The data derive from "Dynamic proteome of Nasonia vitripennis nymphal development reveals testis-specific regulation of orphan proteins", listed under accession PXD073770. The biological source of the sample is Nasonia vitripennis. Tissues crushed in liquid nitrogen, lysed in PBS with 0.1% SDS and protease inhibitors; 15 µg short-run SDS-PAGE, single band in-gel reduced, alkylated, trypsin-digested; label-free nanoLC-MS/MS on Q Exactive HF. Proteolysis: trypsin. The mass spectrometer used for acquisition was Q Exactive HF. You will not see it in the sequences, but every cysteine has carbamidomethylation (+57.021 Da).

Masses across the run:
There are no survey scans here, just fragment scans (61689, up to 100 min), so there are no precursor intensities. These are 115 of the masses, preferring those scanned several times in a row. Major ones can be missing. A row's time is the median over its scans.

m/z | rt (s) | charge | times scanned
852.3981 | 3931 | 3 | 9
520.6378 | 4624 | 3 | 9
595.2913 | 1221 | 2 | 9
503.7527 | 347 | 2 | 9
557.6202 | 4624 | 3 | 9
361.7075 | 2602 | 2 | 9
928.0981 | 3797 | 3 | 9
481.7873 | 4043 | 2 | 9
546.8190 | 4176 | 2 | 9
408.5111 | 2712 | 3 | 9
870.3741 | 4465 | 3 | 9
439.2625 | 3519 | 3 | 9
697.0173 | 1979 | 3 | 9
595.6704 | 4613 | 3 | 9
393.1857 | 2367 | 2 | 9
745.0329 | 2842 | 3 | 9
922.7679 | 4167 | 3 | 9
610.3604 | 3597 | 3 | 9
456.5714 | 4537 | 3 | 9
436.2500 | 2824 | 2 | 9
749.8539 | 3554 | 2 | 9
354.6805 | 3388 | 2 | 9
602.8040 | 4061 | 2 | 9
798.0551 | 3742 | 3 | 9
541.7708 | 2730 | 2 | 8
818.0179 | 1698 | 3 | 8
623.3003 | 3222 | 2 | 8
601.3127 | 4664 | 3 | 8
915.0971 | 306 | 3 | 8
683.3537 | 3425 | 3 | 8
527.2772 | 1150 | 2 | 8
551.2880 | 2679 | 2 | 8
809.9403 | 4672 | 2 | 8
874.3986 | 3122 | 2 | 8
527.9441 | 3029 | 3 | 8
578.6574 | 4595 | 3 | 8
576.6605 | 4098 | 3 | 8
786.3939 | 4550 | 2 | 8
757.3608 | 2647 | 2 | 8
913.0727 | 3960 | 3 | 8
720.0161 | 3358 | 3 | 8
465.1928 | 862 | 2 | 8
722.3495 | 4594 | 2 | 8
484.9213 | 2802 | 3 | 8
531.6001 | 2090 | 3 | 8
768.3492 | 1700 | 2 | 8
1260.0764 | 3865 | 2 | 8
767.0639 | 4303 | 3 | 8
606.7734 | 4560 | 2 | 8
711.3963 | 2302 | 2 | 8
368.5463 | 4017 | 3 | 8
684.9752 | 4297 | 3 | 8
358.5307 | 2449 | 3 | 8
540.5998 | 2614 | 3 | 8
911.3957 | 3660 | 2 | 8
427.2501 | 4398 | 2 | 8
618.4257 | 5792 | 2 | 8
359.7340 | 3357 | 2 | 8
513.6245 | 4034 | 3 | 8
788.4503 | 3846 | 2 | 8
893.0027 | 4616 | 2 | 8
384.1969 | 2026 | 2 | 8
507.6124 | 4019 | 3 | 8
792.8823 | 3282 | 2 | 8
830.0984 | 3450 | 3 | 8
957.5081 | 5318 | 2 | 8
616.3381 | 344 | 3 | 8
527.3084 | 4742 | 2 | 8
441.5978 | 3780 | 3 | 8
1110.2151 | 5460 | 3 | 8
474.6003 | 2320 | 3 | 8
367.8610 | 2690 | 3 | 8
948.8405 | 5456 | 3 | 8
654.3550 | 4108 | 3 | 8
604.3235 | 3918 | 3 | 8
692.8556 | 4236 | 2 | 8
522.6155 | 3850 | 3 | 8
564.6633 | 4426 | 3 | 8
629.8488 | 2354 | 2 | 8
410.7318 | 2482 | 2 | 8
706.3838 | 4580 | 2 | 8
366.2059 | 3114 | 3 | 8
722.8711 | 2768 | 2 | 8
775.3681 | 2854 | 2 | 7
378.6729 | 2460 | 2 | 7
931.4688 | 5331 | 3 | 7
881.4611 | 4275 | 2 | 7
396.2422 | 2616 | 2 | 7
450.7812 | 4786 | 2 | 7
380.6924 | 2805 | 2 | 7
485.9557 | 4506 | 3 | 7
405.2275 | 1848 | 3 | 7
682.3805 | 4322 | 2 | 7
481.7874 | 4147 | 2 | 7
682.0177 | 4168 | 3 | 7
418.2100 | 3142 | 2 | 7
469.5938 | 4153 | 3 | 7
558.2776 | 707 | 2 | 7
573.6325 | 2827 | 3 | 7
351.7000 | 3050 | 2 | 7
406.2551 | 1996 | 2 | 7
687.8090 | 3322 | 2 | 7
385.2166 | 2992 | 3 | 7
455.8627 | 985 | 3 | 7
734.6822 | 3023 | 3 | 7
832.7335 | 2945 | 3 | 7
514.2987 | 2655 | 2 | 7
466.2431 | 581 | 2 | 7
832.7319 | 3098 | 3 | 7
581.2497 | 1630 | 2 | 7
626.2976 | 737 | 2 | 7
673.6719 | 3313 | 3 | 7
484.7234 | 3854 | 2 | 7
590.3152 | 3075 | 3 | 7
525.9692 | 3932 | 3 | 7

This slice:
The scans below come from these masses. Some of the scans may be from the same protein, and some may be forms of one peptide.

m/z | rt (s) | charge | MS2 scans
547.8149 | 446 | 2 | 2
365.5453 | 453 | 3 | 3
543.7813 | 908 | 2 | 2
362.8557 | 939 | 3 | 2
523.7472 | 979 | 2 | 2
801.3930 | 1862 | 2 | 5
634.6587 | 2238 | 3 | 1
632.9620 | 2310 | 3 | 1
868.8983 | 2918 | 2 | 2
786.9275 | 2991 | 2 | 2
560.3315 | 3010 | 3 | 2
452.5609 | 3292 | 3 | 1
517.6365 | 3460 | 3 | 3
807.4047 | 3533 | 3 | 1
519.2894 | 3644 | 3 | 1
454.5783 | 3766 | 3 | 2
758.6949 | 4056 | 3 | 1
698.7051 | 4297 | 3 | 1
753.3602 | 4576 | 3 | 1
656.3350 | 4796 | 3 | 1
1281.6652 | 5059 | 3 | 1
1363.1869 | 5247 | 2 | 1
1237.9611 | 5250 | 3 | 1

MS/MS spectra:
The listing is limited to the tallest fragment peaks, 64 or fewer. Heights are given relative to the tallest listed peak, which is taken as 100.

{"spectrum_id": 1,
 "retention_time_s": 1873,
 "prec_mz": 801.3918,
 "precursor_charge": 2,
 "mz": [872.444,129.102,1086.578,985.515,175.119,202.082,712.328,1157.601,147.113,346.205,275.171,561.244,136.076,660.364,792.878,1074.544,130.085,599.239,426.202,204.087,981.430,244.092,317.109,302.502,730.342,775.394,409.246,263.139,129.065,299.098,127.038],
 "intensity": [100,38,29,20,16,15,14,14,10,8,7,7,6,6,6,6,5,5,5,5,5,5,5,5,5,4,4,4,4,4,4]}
Likeliest peptide: NSDQATLPDNTVAQK, firm
From: Myosin heavy chain, non-muscle (A0A7M7PWB7)
Annotated peaks: y1-18 129.102 | y1-17 130.085 | y1 147.113 | b2 202.082 | internal-DQ 244.092 | y2 275.171 | b3-18 299.098 | b3 317.109 | y3 346.205 | b6-18 599.239 | y6 660.364 | b7-18 712.328 | b7 730.342 | y7 775.394 | precursor-17(2+) 792.878 | y8 872.444 | y9 985.515 | y10 1086.578 | y11 1157.601

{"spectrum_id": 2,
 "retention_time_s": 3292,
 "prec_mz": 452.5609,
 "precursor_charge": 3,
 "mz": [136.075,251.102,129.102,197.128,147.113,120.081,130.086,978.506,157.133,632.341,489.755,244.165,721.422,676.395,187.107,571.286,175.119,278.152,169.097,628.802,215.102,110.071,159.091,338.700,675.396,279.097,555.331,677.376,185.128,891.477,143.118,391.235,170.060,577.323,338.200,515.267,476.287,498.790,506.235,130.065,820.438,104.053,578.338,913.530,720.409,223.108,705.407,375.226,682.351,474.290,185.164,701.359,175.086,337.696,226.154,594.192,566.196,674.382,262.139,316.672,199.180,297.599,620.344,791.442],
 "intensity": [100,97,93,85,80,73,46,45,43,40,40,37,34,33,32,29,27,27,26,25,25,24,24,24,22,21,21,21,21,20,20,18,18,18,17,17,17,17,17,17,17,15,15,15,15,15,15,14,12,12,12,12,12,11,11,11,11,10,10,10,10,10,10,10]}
Likeliest peptide: VDYSADKWLMK, firm
From: Myosin heavy chain, non-muscle (A0A7M7PWB7)
Annotated peaks: imm M 104.053 | y1-18 129.102 | y1-17 130.086 | imm Y 136.075 | y1 147.113 | imm W 159.091 | a2 187.107 | b2 215.102 | y2 278.152 | y3 391.235 | y8(2+) 489.755 | y9(2+) 571.286 | y4 577.323 | y10(2+) 628.802 | y5 705.407 | y6 820.438 | y7 891.477 | y8 978.506

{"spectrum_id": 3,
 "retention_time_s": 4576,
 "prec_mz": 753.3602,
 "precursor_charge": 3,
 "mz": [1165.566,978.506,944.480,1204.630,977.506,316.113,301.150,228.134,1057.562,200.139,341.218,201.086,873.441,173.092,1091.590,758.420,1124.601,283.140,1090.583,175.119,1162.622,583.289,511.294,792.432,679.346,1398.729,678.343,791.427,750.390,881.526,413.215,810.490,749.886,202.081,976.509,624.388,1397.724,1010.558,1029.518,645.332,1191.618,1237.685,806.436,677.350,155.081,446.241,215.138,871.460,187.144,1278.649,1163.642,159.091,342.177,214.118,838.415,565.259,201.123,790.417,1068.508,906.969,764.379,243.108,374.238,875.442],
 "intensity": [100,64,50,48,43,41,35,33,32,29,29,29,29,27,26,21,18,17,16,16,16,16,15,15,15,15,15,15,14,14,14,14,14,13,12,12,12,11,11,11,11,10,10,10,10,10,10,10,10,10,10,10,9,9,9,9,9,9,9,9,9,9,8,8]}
Likeliest peptide: AEDMAELTCLNEASVLHNLK, good
From: Myosin heavy chain, non-muscle (A0A7M7PWB7)
Annotated peaks: a2 173.092 | b2 201.086 | b3 316.113 | y3 374.238 | y4 511.294 | y5 624.388 | y13(2+) 749.886 | y13(2+) isotope 750.390 | y14(2+) 806.436 | y7 810.490 | y8 881.526 | y9 1010.558 | y18(2+) 1029.518 | y10 1124.601 | y11 1237.685 | y12 1397.724 | y12 isotope 1398.729

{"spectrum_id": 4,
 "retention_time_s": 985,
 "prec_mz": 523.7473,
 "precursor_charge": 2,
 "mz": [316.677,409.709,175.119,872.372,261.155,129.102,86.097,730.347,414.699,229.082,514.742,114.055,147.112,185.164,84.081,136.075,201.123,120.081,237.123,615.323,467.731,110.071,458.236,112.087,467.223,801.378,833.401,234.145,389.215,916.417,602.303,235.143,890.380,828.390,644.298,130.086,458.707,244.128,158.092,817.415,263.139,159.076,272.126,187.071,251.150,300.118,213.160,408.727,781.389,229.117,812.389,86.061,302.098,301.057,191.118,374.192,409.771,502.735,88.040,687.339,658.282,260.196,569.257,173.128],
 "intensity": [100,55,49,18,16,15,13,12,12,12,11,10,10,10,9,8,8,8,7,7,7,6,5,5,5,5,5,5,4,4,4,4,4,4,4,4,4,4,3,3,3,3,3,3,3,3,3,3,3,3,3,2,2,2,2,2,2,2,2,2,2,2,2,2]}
Likeliest peptide: [+42.0106]-ADADSRVDR, firm
From: Myosin heavy chain, non-muscle (A0A7M7PWB7)
Annotated peaks: a1 86.061 | imm D 88.040 | imm R-17 112.087 | b1 114.055 | y1-17 158.092 | internal-DA-28 159.076 | y1 175.119 | internal-DA 187.071 | b2 229.082 | a3 272.126 | b3 300.118 | internal-DAD 302.098 | y5(2+) 316.677 | y6(2+) 374.192 | y3 389.215 | y7(2+) 409.709 | internal-DSRV 458.236 | y8-17(2+) 458.707 | y8(2+) 467.223 | precursor-18(2+) 514.742 | y5-17 615.323 | b6 658.282 | y6-17 730.347 | y7-17 801.378 | b8 872.372 | y8-17 916.417

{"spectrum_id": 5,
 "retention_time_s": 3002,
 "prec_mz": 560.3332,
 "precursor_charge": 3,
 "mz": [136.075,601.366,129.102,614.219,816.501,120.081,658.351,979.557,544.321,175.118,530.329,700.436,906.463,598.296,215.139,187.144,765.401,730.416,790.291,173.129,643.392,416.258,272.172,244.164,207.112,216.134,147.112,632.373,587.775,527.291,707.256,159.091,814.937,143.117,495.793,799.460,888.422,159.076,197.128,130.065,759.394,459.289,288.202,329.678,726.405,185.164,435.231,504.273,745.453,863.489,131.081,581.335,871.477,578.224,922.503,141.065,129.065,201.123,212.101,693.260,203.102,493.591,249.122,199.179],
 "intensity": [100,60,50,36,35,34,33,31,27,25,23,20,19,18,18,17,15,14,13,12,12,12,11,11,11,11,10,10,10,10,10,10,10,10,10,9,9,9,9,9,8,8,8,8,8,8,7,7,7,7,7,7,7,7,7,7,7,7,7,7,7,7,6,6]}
Likeliest peptide: KVIQYLAYVAASKPK, firm
From: Myosin heavy chain, non-muscle (A0A7M7PWB7)
Annotated peaks: y1-18 129.102 | imm Y 136.075 | y1 147.112 | y2 244.164 | y4 459.289 | y5 530.329 | y6 601.366 | b5 632.373 | y7 700.436 | y13(2+) 726.405 | b6 745.453 | b7-17 799.460 | b7 816.501 | y8 863.489 | b8 979.557

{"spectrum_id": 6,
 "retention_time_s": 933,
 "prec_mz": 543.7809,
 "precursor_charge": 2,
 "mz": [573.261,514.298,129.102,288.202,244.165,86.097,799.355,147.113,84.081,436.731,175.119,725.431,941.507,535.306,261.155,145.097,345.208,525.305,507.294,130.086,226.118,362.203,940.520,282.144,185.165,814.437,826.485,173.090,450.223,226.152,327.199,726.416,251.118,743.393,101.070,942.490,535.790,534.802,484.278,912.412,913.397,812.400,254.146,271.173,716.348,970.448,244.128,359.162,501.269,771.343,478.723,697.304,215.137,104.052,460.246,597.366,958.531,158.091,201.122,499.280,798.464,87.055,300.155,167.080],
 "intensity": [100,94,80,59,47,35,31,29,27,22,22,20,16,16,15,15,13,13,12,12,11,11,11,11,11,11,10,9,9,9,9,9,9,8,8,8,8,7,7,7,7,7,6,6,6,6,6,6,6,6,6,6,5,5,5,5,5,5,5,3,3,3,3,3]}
Likeliest peptide: VDRSDPELR, firm
From: Myosin heavy chain, non-muscle (A0A7M7PWB7)
Annotated peaks: imm L/I 86.097 | y1-17 158.091 | y1 175.119 | y2-17 271.173 | y2 288.202 | y7(2+) 436.731 | y4 514.298 | b5 573.261 | b7 799.355 | y8-17 970.448
Probable second peptide in the scan: VIRDLQTNK (2+, m/z 543.82): y1 147.113 | y2 261.155 | y3 362.203 | b5 597.366 | b6 725.431 | b8 940.520

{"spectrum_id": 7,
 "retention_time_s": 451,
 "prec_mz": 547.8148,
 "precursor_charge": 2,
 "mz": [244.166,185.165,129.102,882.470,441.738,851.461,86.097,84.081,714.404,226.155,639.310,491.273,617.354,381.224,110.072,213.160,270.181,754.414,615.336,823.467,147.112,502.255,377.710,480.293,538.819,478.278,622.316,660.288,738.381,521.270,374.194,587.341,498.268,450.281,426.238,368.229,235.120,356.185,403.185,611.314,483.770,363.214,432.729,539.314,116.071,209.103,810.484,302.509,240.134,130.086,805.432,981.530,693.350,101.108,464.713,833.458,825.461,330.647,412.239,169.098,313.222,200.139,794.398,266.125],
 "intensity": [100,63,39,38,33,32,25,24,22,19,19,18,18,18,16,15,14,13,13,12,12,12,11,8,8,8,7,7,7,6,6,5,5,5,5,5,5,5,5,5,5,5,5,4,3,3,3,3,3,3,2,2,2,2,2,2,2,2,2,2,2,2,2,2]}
Likeliest peptide: LVGAHHVHPK, firm
From: Myosin heavy chain, non-muscle (A0A7M7PWB7)
Annotated peaks: imm K-17 84.081 | imm L/I 86.097 | imm K 101.108 | imm H 110.072 | y1-18 129.102 | y1-17 130.086 | y1 147.112 | a2 185.165 | internal-AH 209.103 | b2 213.160 | y2-18 226.155 | internal-HP 235.120 | y2 244.166 | internal-GAH 266.125 | b3 270.181 | y3-18 363.214 | internal-HHV 374.194 | y6(2+) 377.710 | y3 381.224 | internal-GAHH 403.185 | b8(2+) 426.238 | y8(2+) 441.738 | a5 450.281 | b5 478.278 | y4 480.293 | y9(2+) 491.273 | a6 587.341 | b6 615.336 | y5 617.354 | b7 714.404 | y6 754.414 | a8 823.467 | b8-18 833.458 | b8 851.461 | y8 882.470 | y9 981.530

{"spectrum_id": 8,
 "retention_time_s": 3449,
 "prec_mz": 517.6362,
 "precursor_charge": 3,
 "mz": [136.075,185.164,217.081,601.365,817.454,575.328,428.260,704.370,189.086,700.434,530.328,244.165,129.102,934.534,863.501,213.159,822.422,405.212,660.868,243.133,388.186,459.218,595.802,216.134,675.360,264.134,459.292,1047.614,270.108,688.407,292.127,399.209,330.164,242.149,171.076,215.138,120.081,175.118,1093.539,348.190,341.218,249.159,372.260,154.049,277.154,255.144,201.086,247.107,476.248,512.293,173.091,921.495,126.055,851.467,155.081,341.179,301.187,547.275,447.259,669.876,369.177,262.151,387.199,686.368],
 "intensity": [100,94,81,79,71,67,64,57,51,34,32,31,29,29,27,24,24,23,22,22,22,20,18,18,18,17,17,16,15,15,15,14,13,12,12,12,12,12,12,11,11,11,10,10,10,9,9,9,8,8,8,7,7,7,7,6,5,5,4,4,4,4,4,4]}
Against scan 5, the neutral mass is about 128.09 Da lighter. The peaks in common include that scan's y2, y4, y5, y6, y7 and y8. Shifted by that mass: scan 5's b7 to 688.407 (b6 here), b8 to 851.467 (b7 here).
Likeliest peptide: VIQYLAYVAASKPK, firm
From: Myosin heavy chain, non-muscle (A0A7M7PWB7)
Annotated peaks: y1-18 129.102 | imm Y 136.075 | a2 185.164 | b2 213.159 | internal-VAA 242.149 | y2 244.165 | y6(2+) 301.187 | b3 341.218 | internal-YLA 348.190 | y3 372.260 | internal-IQY 405.212 | internal-LAYV 447.259 | y4 459.292 | internal-QYLA 476.248 | y5 530.328 | y6 601.365 | y12-18(2+) 660.868 | y12(2+) 669.876 | b6 688.407 | y7 700.434 | b7 851.467 | y8 863.501 | y9 934.534 | y10 1047.614
Probable second peptide in the scan: SELEFPGVR (2+, m/z 517.27): y1 175.118 | b2 217.081 | b3 330.164 | y4 428.260 | y5 575.328 | y6 704.370 | y7 817.454

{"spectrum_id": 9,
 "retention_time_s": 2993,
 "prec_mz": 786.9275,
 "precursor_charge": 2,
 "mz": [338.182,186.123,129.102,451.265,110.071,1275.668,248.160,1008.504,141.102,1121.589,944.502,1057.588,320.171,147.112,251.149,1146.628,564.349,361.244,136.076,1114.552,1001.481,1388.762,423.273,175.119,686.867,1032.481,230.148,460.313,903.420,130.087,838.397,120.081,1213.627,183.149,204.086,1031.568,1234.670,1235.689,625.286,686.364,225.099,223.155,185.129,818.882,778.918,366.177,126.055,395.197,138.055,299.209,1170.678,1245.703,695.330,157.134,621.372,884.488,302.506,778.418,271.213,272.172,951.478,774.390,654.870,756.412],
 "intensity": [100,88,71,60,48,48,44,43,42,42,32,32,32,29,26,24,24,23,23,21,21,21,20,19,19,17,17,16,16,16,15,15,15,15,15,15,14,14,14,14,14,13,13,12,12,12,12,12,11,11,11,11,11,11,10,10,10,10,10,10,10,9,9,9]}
Likeliest peptide: ISHLLGLNVTEM[+15.9949]TK via the M+1 peak, firm
From: Myosin heavy chain, non-muscle (A0A7M7PWB7)
Annotated peaks: imm H 110.071 | y1-18 129.102 | y1-17 130.087 | y1 147.112 | y2-18 230.148 | y2 248.160 | b3-18 320.171 | b3 338.182 | y3 395.197 | a4 423.273 | b4 451.265 | b5 564.349 | b6 621.372 | y5 625.286 | y12(2+) 686.364 | y12(2+) isotope 686.867 | y7 838.397 | y9-64 944.502 | y8 951.478 | y9 1008.504 | y10-64 1057.588 | y10 1121.589 | y11-64 1170.678 | y11 1234.670

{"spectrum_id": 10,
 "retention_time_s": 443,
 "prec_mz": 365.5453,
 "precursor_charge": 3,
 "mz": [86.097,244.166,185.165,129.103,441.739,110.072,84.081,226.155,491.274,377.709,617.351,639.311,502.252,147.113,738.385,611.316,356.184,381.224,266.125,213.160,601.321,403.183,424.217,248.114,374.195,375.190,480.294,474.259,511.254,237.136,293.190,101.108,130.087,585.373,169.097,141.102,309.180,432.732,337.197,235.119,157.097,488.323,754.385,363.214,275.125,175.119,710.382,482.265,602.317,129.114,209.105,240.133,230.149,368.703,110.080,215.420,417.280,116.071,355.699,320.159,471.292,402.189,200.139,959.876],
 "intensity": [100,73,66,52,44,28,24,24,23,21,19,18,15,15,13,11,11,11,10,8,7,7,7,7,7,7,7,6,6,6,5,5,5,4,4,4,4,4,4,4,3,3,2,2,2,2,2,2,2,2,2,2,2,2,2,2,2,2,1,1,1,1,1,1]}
Same neutral mass as scan 7, in a different charge state and at about the same time. Shared peaks include scan 7's y1, y2, y3, y4, y5, y6(2+), y8(2+) and y9(2+).
Likeliest peptide: LVGAHHVHPK, firm
From: Myosin heavy chain, non-muscle (A0A7M7PWB7)
Annotated peaks: imm K-17 84.081 | imm L/I 86.097 | imm K 101.108 | imm H 110.072 | y1-18 129.103 | y1-17 130.087 | y1 147.113 | internal-VG 157.097 | a2 185.165 | internal-AH 209.105 | b2 213.160 | y2-18 226.155 | internal-HP 235.119 | internal-HV 237.136 | y2 244.166 | internal-GAH 266.125 | internal-HH 275.125 | y5(2+) 309.180 | y3-18 363.214 | internal-HHV 374.195 | y6(2+) 377.709 | y3 381.224 | internal-GAHH 403.183 | y8(2+) 441.739 | y4 480.294 | y9(2+) 491.274 | internal-HHVH 511.254 | y5 617.351

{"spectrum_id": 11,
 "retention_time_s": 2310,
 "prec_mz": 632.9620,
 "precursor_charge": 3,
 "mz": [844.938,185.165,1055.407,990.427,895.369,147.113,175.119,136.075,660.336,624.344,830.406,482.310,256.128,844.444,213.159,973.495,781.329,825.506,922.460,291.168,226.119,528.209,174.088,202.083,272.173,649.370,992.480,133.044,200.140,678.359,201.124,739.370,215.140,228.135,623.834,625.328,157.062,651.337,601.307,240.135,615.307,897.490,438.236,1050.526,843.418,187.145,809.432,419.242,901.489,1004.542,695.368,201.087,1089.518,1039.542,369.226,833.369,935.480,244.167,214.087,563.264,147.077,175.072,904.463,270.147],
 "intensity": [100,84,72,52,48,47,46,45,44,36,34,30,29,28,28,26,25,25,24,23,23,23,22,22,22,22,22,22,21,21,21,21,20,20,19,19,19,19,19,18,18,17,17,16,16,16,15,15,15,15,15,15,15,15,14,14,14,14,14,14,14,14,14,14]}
Likeliest peptide: NSFNDPATQAEW[+31.9898]TQKK, speculative
From: Myosin heavy chain, non-muscle (A0A7M7PWB7), if the peptide is right
Annotated peaks: y1 147.113 | a2 174.088 | b2 202.083 | y11-18(2+) 651.337 | y11(2+) 660.336 | y7-18 904.463 | y7 922.460 | y8 1050.526

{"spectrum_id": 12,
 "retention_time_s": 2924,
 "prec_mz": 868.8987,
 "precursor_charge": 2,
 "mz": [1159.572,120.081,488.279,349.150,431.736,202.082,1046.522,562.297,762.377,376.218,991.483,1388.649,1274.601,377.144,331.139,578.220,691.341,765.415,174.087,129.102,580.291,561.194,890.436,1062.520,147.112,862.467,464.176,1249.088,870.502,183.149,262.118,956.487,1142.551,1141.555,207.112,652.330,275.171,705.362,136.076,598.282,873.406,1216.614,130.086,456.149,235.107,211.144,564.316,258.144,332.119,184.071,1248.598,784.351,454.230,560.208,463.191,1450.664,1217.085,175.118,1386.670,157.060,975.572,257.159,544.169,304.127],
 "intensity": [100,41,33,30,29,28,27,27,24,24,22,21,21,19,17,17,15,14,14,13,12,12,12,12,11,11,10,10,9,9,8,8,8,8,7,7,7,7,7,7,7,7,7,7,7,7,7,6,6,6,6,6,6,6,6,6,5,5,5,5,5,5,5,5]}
Likeliest peptide: NSFNDPATQAEWTQK, firm
From: Myosin heavy chain, non-muscle (A0A7M7PWB7)
Annotated peaks: imm F 120.081 | y1-18 129.102 | y1-17 130.086 | y1 147.112 | a2 174.087 | b2-18 184.071 | b2 202.082 | internal-SF-28 207.112 | internal-SF 235.107 | y2-18 257.159 | y2-17 258.144 | internal-FN 262.118 | y2 275.171 | b3-18 331.139 | b3 349.150 | y3 376.218 | internal-FND 377.144 | b4 463.191 | internal-SFND 464.176 | b5-18 560.208 | b5-17 561.194 | y4 562.297 | b5 578.220 | y10(2+) 580.291 | internal-PATQAE 598.282 | y5 691.341 | y6 762.377 | y7-17 873.406 | y7 890.436 | y8 991.483 | y9 1062.520 | y10-18 1141.555 | y10-17 1142.551 | y10 1159.572 | y11 1274.601 | y12 1388.649

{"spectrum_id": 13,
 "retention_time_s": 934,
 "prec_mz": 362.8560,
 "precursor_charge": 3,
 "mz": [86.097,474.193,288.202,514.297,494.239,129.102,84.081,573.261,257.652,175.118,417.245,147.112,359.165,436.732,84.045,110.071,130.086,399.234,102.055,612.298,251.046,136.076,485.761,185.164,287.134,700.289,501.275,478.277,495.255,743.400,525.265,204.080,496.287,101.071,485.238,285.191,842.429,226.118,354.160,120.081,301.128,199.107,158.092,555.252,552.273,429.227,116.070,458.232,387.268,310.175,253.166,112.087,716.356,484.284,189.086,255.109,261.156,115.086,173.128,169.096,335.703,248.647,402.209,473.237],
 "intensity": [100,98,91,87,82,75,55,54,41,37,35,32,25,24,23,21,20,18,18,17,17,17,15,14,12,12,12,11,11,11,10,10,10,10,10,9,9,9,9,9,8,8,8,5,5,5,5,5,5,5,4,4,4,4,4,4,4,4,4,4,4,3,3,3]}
The same neutral mass as scan 6, at another charge and at about the same time. Shared peaks include scan 6's b5, y1, y2, y4 and y7(2+).
Likeliest peptide: VDRSDPELR, firm
From: Myosin heavy chain, non-muscle (A0A7M7PWB7)
Annotated peaks: imm E-18 84.045 | imm L/I 86.097 | imm E 102.055 | imm R-17 112.087 | y1-17 158.092 | y1 175.118 | y4-18(2+) 248.647 | y4(2+) 257.652 | b5(2+) 287.134 | y2 288.202 | internal-DRS 359.165 | y3-18 399.234 | y3 417.245 | y7(2+) 436.732 | b4 458.232 | internal-DRSD 474.193 | y8-18(2+) 485.238 | y4-18 496.287 | y4 514.297 | b5-18 555.252 | b5 573.261 | y5-17 612.298 | y6 716.356

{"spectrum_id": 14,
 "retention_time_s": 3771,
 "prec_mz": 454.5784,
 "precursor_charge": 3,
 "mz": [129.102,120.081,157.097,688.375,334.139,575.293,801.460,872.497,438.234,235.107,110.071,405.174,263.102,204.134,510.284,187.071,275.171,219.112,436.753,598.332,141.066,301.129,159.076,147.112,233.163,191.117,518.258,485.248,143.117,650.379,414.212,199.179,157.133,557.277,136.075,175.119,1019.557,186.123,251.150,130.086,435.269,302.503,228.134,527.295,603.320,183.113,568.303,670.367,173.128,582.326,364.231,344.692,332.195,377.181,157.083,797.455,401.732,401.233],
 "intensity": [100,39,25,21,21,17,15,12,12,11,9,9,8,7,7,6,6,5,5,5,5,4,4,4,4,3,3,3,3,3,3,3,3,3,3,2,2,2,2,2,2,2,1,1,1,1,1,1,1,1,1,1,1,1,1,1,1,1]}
Likeliest peptide: GVADFAIIHYAGK, firm
From: Myosin heavy chain, non-muscle (A0A7M7PWB7)
Annotated peaks: imm H 110.071 | imm F 120.081 | a2 129.102 | y1-17 130.086 | imm Y 136.075 | y1 147.112 | b2 157.097 | internal-AD-28 159.076 | y2-18 186.123 | internal-AD 187.071 | internal-FA-28 191.117 | y2 204.134 | internal-FA 219.112 | b3 228.134 | internal-YA 235.107 | internal-IH 251.150 | internal-DF 263.102 | y3 275.171 | internal-HY 301.129 | internal-FAI 332.195 | internal-ADF 334.139 | y6(2+) 344.692 | internal-IIH 364.231 | y7(2+) 401.233 | y7(2+) isotope 401.732 | internal-ADFA 405.174 | internal-IHY 414.212 | internal-AIIH 435.269 | y8(2+) 436.753 | y4 438.234 | internal-IHYA 485.248 | y9(2+) 510.284 | internal-IIHY 527.295 | y5 575.293 | y11(2+) 603.320 | y6 688.375 | y7 801.460 | y8 872.497 | y9 1019.557

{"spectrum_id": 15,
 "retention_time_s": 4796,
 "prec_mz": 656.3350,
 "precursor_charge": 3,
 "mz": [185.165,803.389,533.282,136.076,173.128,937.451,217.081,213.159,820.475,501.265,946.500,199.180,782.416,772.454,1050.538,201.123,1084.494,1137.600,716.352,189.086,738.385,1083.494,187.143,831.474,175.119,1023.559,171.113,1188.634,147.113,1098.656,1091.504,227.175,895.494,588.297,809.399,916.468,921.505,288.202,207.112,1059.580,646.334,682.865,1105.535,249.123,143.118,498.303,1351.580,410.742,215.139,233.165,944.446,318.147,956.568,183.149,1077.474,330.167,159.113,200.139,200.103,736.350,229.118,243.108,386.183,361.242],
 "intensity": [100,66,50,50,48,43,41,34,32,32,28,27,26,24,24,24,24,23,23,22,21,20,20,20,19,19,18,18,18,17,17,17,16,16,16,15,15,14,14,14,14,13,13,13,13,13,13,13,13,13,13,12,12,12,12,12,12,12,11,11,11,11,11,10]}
Likeliest peptide: TFHIFYQLLSGASPEQK via the M+1 peak, good
From: Myosin heavy chain, non-muscle (A0A7M7PWB7)
Annotated peaks: imm Y 136.076 | y1 147.113 | b2 249.123 | y6(2+) 330.167 | b3 386.183 | y4 501.265 | y5 588.297 | b5 646.334 | y7 716.352 | y14-17(2+) 782.416 | y8 803.389 | b6 809.399 | y9 916.468 | b7 937.451 | b8 1050.538

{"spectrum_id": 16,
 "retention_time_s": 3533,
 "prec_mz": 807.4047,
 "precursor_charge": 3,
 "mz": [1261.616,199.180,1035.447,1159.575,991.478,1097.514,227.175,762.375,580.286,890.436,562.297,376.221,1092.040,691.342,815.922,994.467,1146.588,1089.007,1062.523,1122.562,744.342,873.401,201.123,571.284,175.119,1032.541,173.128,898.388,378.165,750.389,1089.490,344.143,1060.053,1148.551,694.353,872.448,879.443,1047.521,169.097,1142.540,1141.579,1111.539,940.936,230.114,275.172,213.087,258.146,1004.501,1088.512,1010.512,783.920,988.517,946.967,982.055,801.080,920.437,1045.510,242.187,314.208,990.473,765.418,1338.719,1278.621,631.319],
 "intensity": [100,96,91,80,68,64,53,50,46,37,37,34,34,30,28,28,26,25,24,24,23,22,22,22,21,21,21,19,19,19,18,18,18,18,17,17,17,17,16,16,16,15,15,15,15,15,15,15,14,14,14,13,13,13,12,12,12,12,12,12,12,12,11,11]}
Against scan 12, the neutral mass is about 683.41 Da heavier. Recurring here: that scan's y4, y5, y6, y7, y8, y9, y10 and y10(2+). Shifted by that mass: that scan's b3 to 1032.541 (b9 here), b4 to 1146.588 (b10 here), b5 to 1261.616 (b11 here).
Likeliest peptide: ILSVDRNSFNDPATQAEWTQK, good
From: Myosin heavy chain, non-muscle (A0A7M7PWB7)
Annotated peaks: internal-PA 169.097 | internal-LS-28 173.128 | a2 199.180 | internal-LS 201.123 | internal-DP 213.087 | b2 227.175 | internal-TQ 230.114 | y2-17 258.146 | y2 275.172 | b3 314.208 | y3 376.221 | y4 562.297 | y10-18(2+) 571.284 | y10(2+) 580.286 | b11(2+) 631.319 | y5 691.342 | y6 762.375 | y7-17 873.401 | y7 890.436 | y8 991.478 | b9 1032.541 | y9-17 1045.510 | y9 1062.523 | y19-18(2+) 1088.512 | y19-17(2+) 1089.007 | y19(2+) 1097.514 | y10-18 1141.579 | y10-17 1142.540 | b10 1146.588 | y10 1159.575 | b11 1261.616

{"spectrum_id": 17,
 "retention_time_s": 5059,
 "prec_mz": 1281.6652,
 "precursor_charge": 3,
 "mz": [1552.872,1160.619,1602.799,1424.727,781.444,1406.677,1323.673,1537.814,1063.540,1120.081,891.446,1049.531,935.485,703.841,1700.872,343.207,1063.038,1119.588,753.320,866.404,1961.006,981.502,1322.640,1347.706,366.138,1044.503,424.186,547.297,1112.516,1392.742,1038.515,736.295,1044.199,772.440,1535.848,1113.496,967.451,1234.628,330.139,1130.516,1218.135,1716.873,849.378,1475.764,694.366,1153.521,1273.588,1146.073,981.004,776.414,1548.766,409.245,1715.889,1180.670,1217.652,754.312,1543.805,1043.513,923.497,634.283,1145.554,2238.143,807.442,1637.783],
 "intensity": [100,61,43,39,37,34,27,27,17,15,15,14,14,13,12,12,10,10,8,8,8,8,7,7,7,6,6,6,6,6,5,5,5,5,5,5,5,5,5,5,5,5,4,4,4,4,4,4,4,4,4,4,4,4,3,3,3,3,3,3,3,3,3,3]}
Likeliest peptide: KEYILEDPKLYPFLSCGALPVPGVDDAAEFASTVK via the M+3 peak, good
From: Myosin heavy chain, non-muscle (A0A7M7PWB7)
Annotated peaks: y14(2+) 703.841 | b6 776.414 | b7 891.446 | y9 923.497 | y10 1038.515 | b18(2+) 1063.038 | b18(2+) isotope 1063.540 | b19(2+) 1119.588 | b19(2+) isotope 1120.081 | y11 1153.521 | b21(2+) 1217.652 | b11 1392.742 | y14 1406.677 | y16 1602.799 | y17 1715.889 | b19 2238.143

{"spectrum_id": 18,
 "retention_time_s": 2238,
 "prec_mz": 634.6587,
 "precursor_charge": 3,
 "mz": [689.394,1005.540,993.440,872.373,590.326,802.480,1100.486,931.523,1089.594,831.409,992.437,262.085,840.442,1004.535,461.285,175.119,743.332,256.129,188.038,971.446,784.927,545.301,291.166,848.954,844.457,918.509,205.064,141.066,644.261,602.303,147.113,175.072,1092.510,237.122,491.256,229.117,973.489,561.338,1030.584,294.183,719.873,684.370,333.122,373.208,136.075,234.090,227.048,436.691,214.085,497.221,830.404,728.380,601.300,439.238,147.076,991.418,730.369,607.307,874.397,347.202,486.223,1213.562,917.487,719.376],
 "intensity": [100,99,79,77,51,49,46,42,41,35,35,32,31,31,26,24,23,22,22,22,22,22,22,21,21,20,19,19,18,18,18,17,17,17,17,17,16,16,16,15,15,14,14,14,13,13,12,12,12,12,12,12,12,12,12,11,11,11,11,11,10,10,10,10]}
Likeliest peptide: GERGDEVEVEIVETGKR, firm
From: Myosin heavy chain, non-muscle (A0A7M7PWB7)
Annotated peaks: y1 175.119 | b8(2+) 436.691 | y4 461.285 | b9(2+) 486.223 | y5 590.326 | b6 644.261 | y6 689.394 | b7 743.332 | y7 802.480 | b8 872.373 | y8 931.523 | b9 971.446 | y9 1030.584 | b10 1100.486 | b11 1213.562

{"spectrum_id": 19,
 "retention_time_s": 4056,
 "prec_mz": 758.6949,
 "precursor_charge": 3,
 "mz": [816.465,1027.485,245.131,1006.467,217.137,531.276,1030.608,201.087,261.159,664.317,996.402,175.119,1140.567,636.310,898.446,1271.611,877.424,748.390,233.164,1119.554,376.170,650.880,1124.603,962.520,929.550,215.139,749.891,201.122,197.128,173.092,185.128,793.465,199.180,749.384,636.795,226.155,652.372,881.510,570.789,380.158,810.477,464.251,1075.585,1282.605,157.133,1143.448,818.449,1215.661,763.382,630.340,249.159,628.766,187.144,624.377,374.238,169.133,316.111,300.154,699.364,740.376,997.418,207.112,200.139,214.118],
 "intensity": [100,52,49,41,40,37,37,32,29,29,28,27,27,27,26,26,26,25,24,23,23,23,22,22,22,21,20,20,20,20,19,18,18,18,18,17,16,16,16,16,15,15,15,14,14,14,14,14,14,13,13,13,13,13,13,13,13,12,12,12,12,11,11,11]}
Relative to scan 3, this peptide measures about 16.00 Da heavier. Shared peaks include scan 3's b2, b3, y3, y5, y7, y8, y10 and y13(2+).
Likeliest peptide: AEDM[+15.9949]AELTCLNEASVLHNLK, good
From: Myosin heavy chain, non-muscle (A0A7M7PWB7)
Annotated peaks: a2 173.092 | b2 201.087 | b3 316.111 | y3 374.238 | y5 624.377 | y12(2+) 699.364 | y13(2+) 749.891 | y7-17 793.465 | y7 810.477 | y8 881.510 | y10 1124.603
Probable second peptide in the scan: EAVNATLPVGVVMSK (2+, m/z 757.92): b3 300.154 | y4 464.251 | y8 816.465 | y9 929.550

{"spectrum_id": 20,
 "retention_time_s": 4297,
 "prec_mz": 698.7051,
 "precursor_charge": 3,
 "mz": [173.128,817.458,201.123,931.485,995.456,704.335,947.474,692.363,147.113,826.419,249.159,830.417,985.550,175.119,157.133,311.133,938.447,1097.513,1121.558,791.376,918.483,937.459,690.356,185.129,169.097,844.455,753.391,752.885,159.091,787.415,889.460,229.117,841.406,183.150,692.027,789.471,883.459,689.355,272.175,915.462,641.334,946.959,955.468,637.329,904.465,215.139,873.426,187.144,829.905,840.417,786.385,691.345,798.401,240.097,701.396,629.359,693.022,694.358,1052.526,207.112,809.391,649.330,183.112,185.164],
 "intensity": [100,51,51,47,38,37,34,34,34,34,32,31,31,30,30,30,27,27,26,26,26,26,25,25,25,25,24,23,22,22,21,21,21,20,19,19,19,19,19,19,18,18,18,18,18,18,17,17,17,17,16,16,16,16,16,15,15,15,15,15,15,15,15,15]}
Likeliest peptide: TFHIFYQLLSGASPEQKK, good
From: Myosin heavy chain, non-muscle (A0A7M7PWB7)
Annotated peaks: y1 147.113 | y5 629.359 | precursor-17(3+) 693.022 | y7 787.415 | b6-18 791.376 | b6 809.391 | y8 844.455 | y9 931.485 | b7 937.459
Probable second peptide in the scan: YIRDLGVPAIGFSPMNNTK (3+, m/z 698.37): y6 704.335 | b7 817.458 | b9 985.550 | y9 995.456

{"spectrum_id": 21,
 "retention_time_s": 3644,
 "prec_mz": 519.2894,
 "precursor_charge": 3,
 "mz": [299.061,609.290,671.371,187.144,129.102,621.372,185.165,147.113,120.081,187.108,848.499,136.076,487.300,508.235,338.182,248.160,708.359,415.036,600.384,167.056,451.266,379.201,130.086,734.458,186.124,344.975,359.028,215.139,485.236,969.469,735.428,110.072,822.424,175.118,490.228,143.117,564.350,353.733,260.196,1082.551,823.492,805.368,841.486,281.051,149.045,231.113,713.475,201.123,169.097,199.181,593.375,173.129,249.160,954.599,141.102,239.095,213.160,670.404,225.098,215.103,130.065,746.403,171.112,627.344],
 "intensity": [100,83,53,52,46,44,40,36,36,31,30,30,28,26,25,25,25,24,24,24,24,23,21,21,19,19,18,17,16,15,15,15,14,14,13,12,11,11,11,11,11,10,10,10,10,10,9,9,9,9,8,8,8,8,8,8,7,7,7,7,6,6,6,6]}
Likeliest peptide: ISHLLGLNVTEMTK, firm
From: Myosin heavy chain, non-muscle (A0A7M7PWB7)
Annotated peaks: imm H 110.072 | y1-18 129.102 | y1-17 130.086 | y1 147.113 | a2 173.129 | b2 201.123 | y2 248.160 | b3 338.182 | y3 379.201 | b4 451.266 | y4-18 490.228 | b5 564.350 | a6 593.375 | y5 609.290 | b6 621.372 | y6 708.359 | b7 734.458 | y7-17 805.368 | b8 848.499

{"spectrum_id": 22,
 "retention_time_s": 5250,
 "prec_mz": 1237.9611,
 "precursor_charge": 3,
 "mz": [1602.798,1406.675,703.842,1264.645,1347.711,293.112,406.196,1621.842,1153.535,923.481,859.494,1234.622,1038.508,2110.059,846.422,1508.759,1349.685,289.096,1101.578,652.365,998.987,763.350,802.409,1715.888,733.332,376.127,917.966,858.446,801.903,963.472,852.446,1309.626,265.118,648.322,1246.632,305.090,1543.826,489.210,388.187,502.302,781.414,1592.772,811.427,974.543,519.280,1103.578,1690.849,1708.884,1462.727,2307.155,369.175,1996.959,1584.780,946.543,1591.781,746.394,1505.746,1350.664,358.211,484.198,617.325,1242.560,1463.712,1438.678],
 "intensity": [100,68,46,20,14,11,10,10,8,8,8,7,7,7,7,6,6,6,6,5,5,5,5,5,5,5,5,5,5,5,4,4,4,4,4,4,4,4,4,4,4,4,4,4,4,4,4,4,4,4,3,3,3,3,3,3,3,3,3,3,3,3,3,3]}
Likeliest peptide: EYILEDPKLYPFLSCGALPVPGVDDAAEFASTVK, firm
From: Myosin heavy chain, non-muscle (A0A7M7PWB7)
Annotated peaks: a2 265.118 | internal-CGA 289.096 | b2 293.112 | internal-SCG 305.090 | internal-PFL 358.211 | internal-PGVD 369.175 | internal-SCGA 376.127 | b3-18 388.187 | b3 406.196 | internal-PKLY 502.302 | b4 519.280 | b5 648.322 | y6 652.365 | y14(2+) 703.842 | b6 763.350 | y7 781.414 | y16(2+) 801.903 | y16(2+) isotope 802.409 | b13(2+) 811.427 | b14-17(2+) 846.422 | y8 852.446 | y17(2+) 858.446 | y9 923.481 | b16(2+) 963.472 | b17(2+) 998.987 | y10 1038.508 | b9 1101.578 | y11 1153.535 | b10-18 1246.632 | b10 1264.645 | y13 1309.626 | y14 1406.675 | y15 1505.746 | b12 1508.759 | y16-18 1584.780 | y16 1602.798 | b13 1621.842 | b14 1708.884 | y17 1715.888 | b17 1996.959 | b18 2110.059

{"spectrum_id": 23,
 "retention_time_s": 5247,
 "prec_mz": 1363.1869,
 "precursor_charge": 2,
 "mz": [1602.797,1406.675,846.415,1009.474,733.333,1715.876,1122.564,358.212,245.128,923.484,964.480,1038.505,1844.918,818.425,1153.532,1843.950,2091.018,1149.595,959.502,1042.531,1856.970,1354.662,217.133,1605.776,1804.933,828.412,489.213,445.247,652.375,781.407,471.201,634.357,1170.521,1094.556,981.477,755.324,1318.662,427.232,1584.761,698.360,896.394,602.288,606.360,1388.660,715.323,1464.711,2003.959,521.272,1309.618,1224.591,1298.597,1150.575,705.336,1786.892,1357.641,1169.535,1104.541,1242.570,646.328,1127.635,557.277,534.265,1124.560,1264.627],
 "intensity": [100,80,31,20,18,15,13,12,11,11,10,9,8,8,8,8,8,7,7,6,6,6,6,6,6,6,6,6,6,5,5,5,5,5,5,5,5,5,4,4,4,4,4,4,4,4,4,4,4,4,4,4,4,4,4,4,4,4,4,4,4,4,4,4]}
Likeliest peptide: LYPFLSCGALPVPGVDDAAEFASTVK via the M+1 peak, firm
From: Myosin heavy chain, non-muscle (A0A7M7PWB7)
Annotated peaks: internal-PF-28 217.133 | internal-PF 245.128 | internal-PFL 358.212 | b4 521.272 | a5 606.360 | b5 634.357 | y6 652.375 | y7 781.407 | y9 923.484 | a9 981.477 | b9 1009.474 | y10 1038.505 | b10-18 1104.541 | b10 1122.564 | y11 1153.532 | y24(2+) 1224.591 | y13 1309.618 | b12 1318.662 | y14-18 1388.660 | y14 1406.675 | y16-18 1584.761 | y16 1602.797 | y17 1715.876 | y18 1786.892 | y19 1843.950 | y20 2003.959 | y21 2091.018

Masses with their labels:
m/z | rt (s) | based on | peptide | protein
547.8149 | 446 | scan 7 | LVGAHHVHPK | Myosin heavy chain, non-muscle (A0A7M7PWB7)
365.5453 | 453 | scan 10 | LVGAHHVHPK | Myosin heavy chain, non-muscle (A0A7M7PWB7)
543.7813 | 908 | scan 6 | VDRSDPELR | Myosin heavy chain, non-muscle (A0A7M7PWB7)
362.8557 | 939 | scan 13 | VDRSDPELR | Myosin heavy chain, non-muscle (A0A7M7PWB7)
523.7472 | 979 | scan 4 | [+42.0106]-ADADSRVDR | Myosin heavy chain, non-muscle (A0A7M7PWB7)
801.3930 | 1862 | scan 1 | NSDQATLPDNTVAQK | Myosin heavy chain, non-muscle (A0A7M7PWB7)
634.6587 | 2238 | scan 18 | GERGDEVEVEIVETGKR | Myosin heavy chain, non-muscle (A0A7M7PWB7)
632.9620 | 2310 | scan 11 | NSFNDPATQAEW[+31.9898]TQKK (only a guess) | Myosin heavy chain, non-muscle (A0A7M7PWB7), if the peptide is right
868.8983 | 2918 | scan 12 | NSFNDPATQAEWTQK | Myosin heavy chain, non-muscle (A0A7M7PWB7)
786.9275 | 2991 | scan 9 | ISHLLGLNVTEM[+15.9949]TK via the M+1 peak | Myosin heavy chain, non-muscle (A0A7M7PWB7)
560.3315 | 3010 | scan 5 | KVIQYLAYVAASKPK | Myosin heavy chain, non-muscle (A0A7M7PWB7)
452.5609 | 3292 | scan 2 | VDYSADKWLMK | Myosin heavy chain, non-muscle (A0A7M7PWB7)
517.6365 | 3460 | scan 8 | VIQYLAYVAASKPK | Myosin heavy chain, non-muscle (A0A7M7PWB7)
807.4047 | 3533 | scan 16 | ILSVDRNSFNDPATQAEWTQK | Myosin heavy chain, non-muscle (A0A7M7PWB7)
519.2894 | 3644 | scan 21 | ISHLLGLNVTEMTK | Myosin heavy chain, non-muscle (A0A7M7PWB7)
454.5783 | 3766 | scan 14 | GVADFAIIHYAGK | Myosin heavy chain, non-muscle (A0A7M7PWB7)
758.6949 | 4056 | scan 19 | AEDM[+15.9949]AELTCLNEASVLHNLK | Myosin heavy chain, non-muscle (A0A7M7PWB7)
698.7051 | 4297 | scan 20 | TFHIFYQLLSGASPEQKK | Myosin heavy chain, non-muscle (A0A7M7PWB7)
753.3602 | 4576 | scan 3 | AEDMAELTCLNEASVLHNLK | Myosin heavy chain, non-muscle (A0A7M7PWB7)
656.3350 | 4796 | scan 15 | TFHIFYQLLSGASPEQK via the M+1 peak | Myosin heavy chain, non-muscle (A0A7M7PWB7)
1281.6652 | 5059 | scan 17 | KEYILEDPKLYPFLSCGALPVPGVDDAAEFASTVK via the M+3 peak | Myosin heavy chain, non-muscle (A0A7M7PWB7)
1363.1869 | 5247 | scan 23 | LYPFLSCGALPVPGVDDAAEFASTVK via the M+1 peak | Myosin heavy chain, non-muscle (A0A7M7PWB7)
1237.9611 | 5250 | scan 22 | EYILEDPKLYPFLSCGALPVPGVDDAAEFASTVK | Myosin heavy chain, non-muscle (A0A7M7PWB7)

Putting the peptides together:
- Scans 1, 2, 3, 4, 5, 6, 7, 8, 9, 10, 12, 13, 14, 15, 16, 17, 18, 19, 20, 21, 22 and 23: 18 peptides of Myosin heavy chain, non-muscle (A0A7M7PWB7). These scans cover residues 2-37, 56-72, 91-110, 194-208, 299-350, 385-413, 569-578 and 586-609 of its 2009 residues. Scan 11 may belong here too.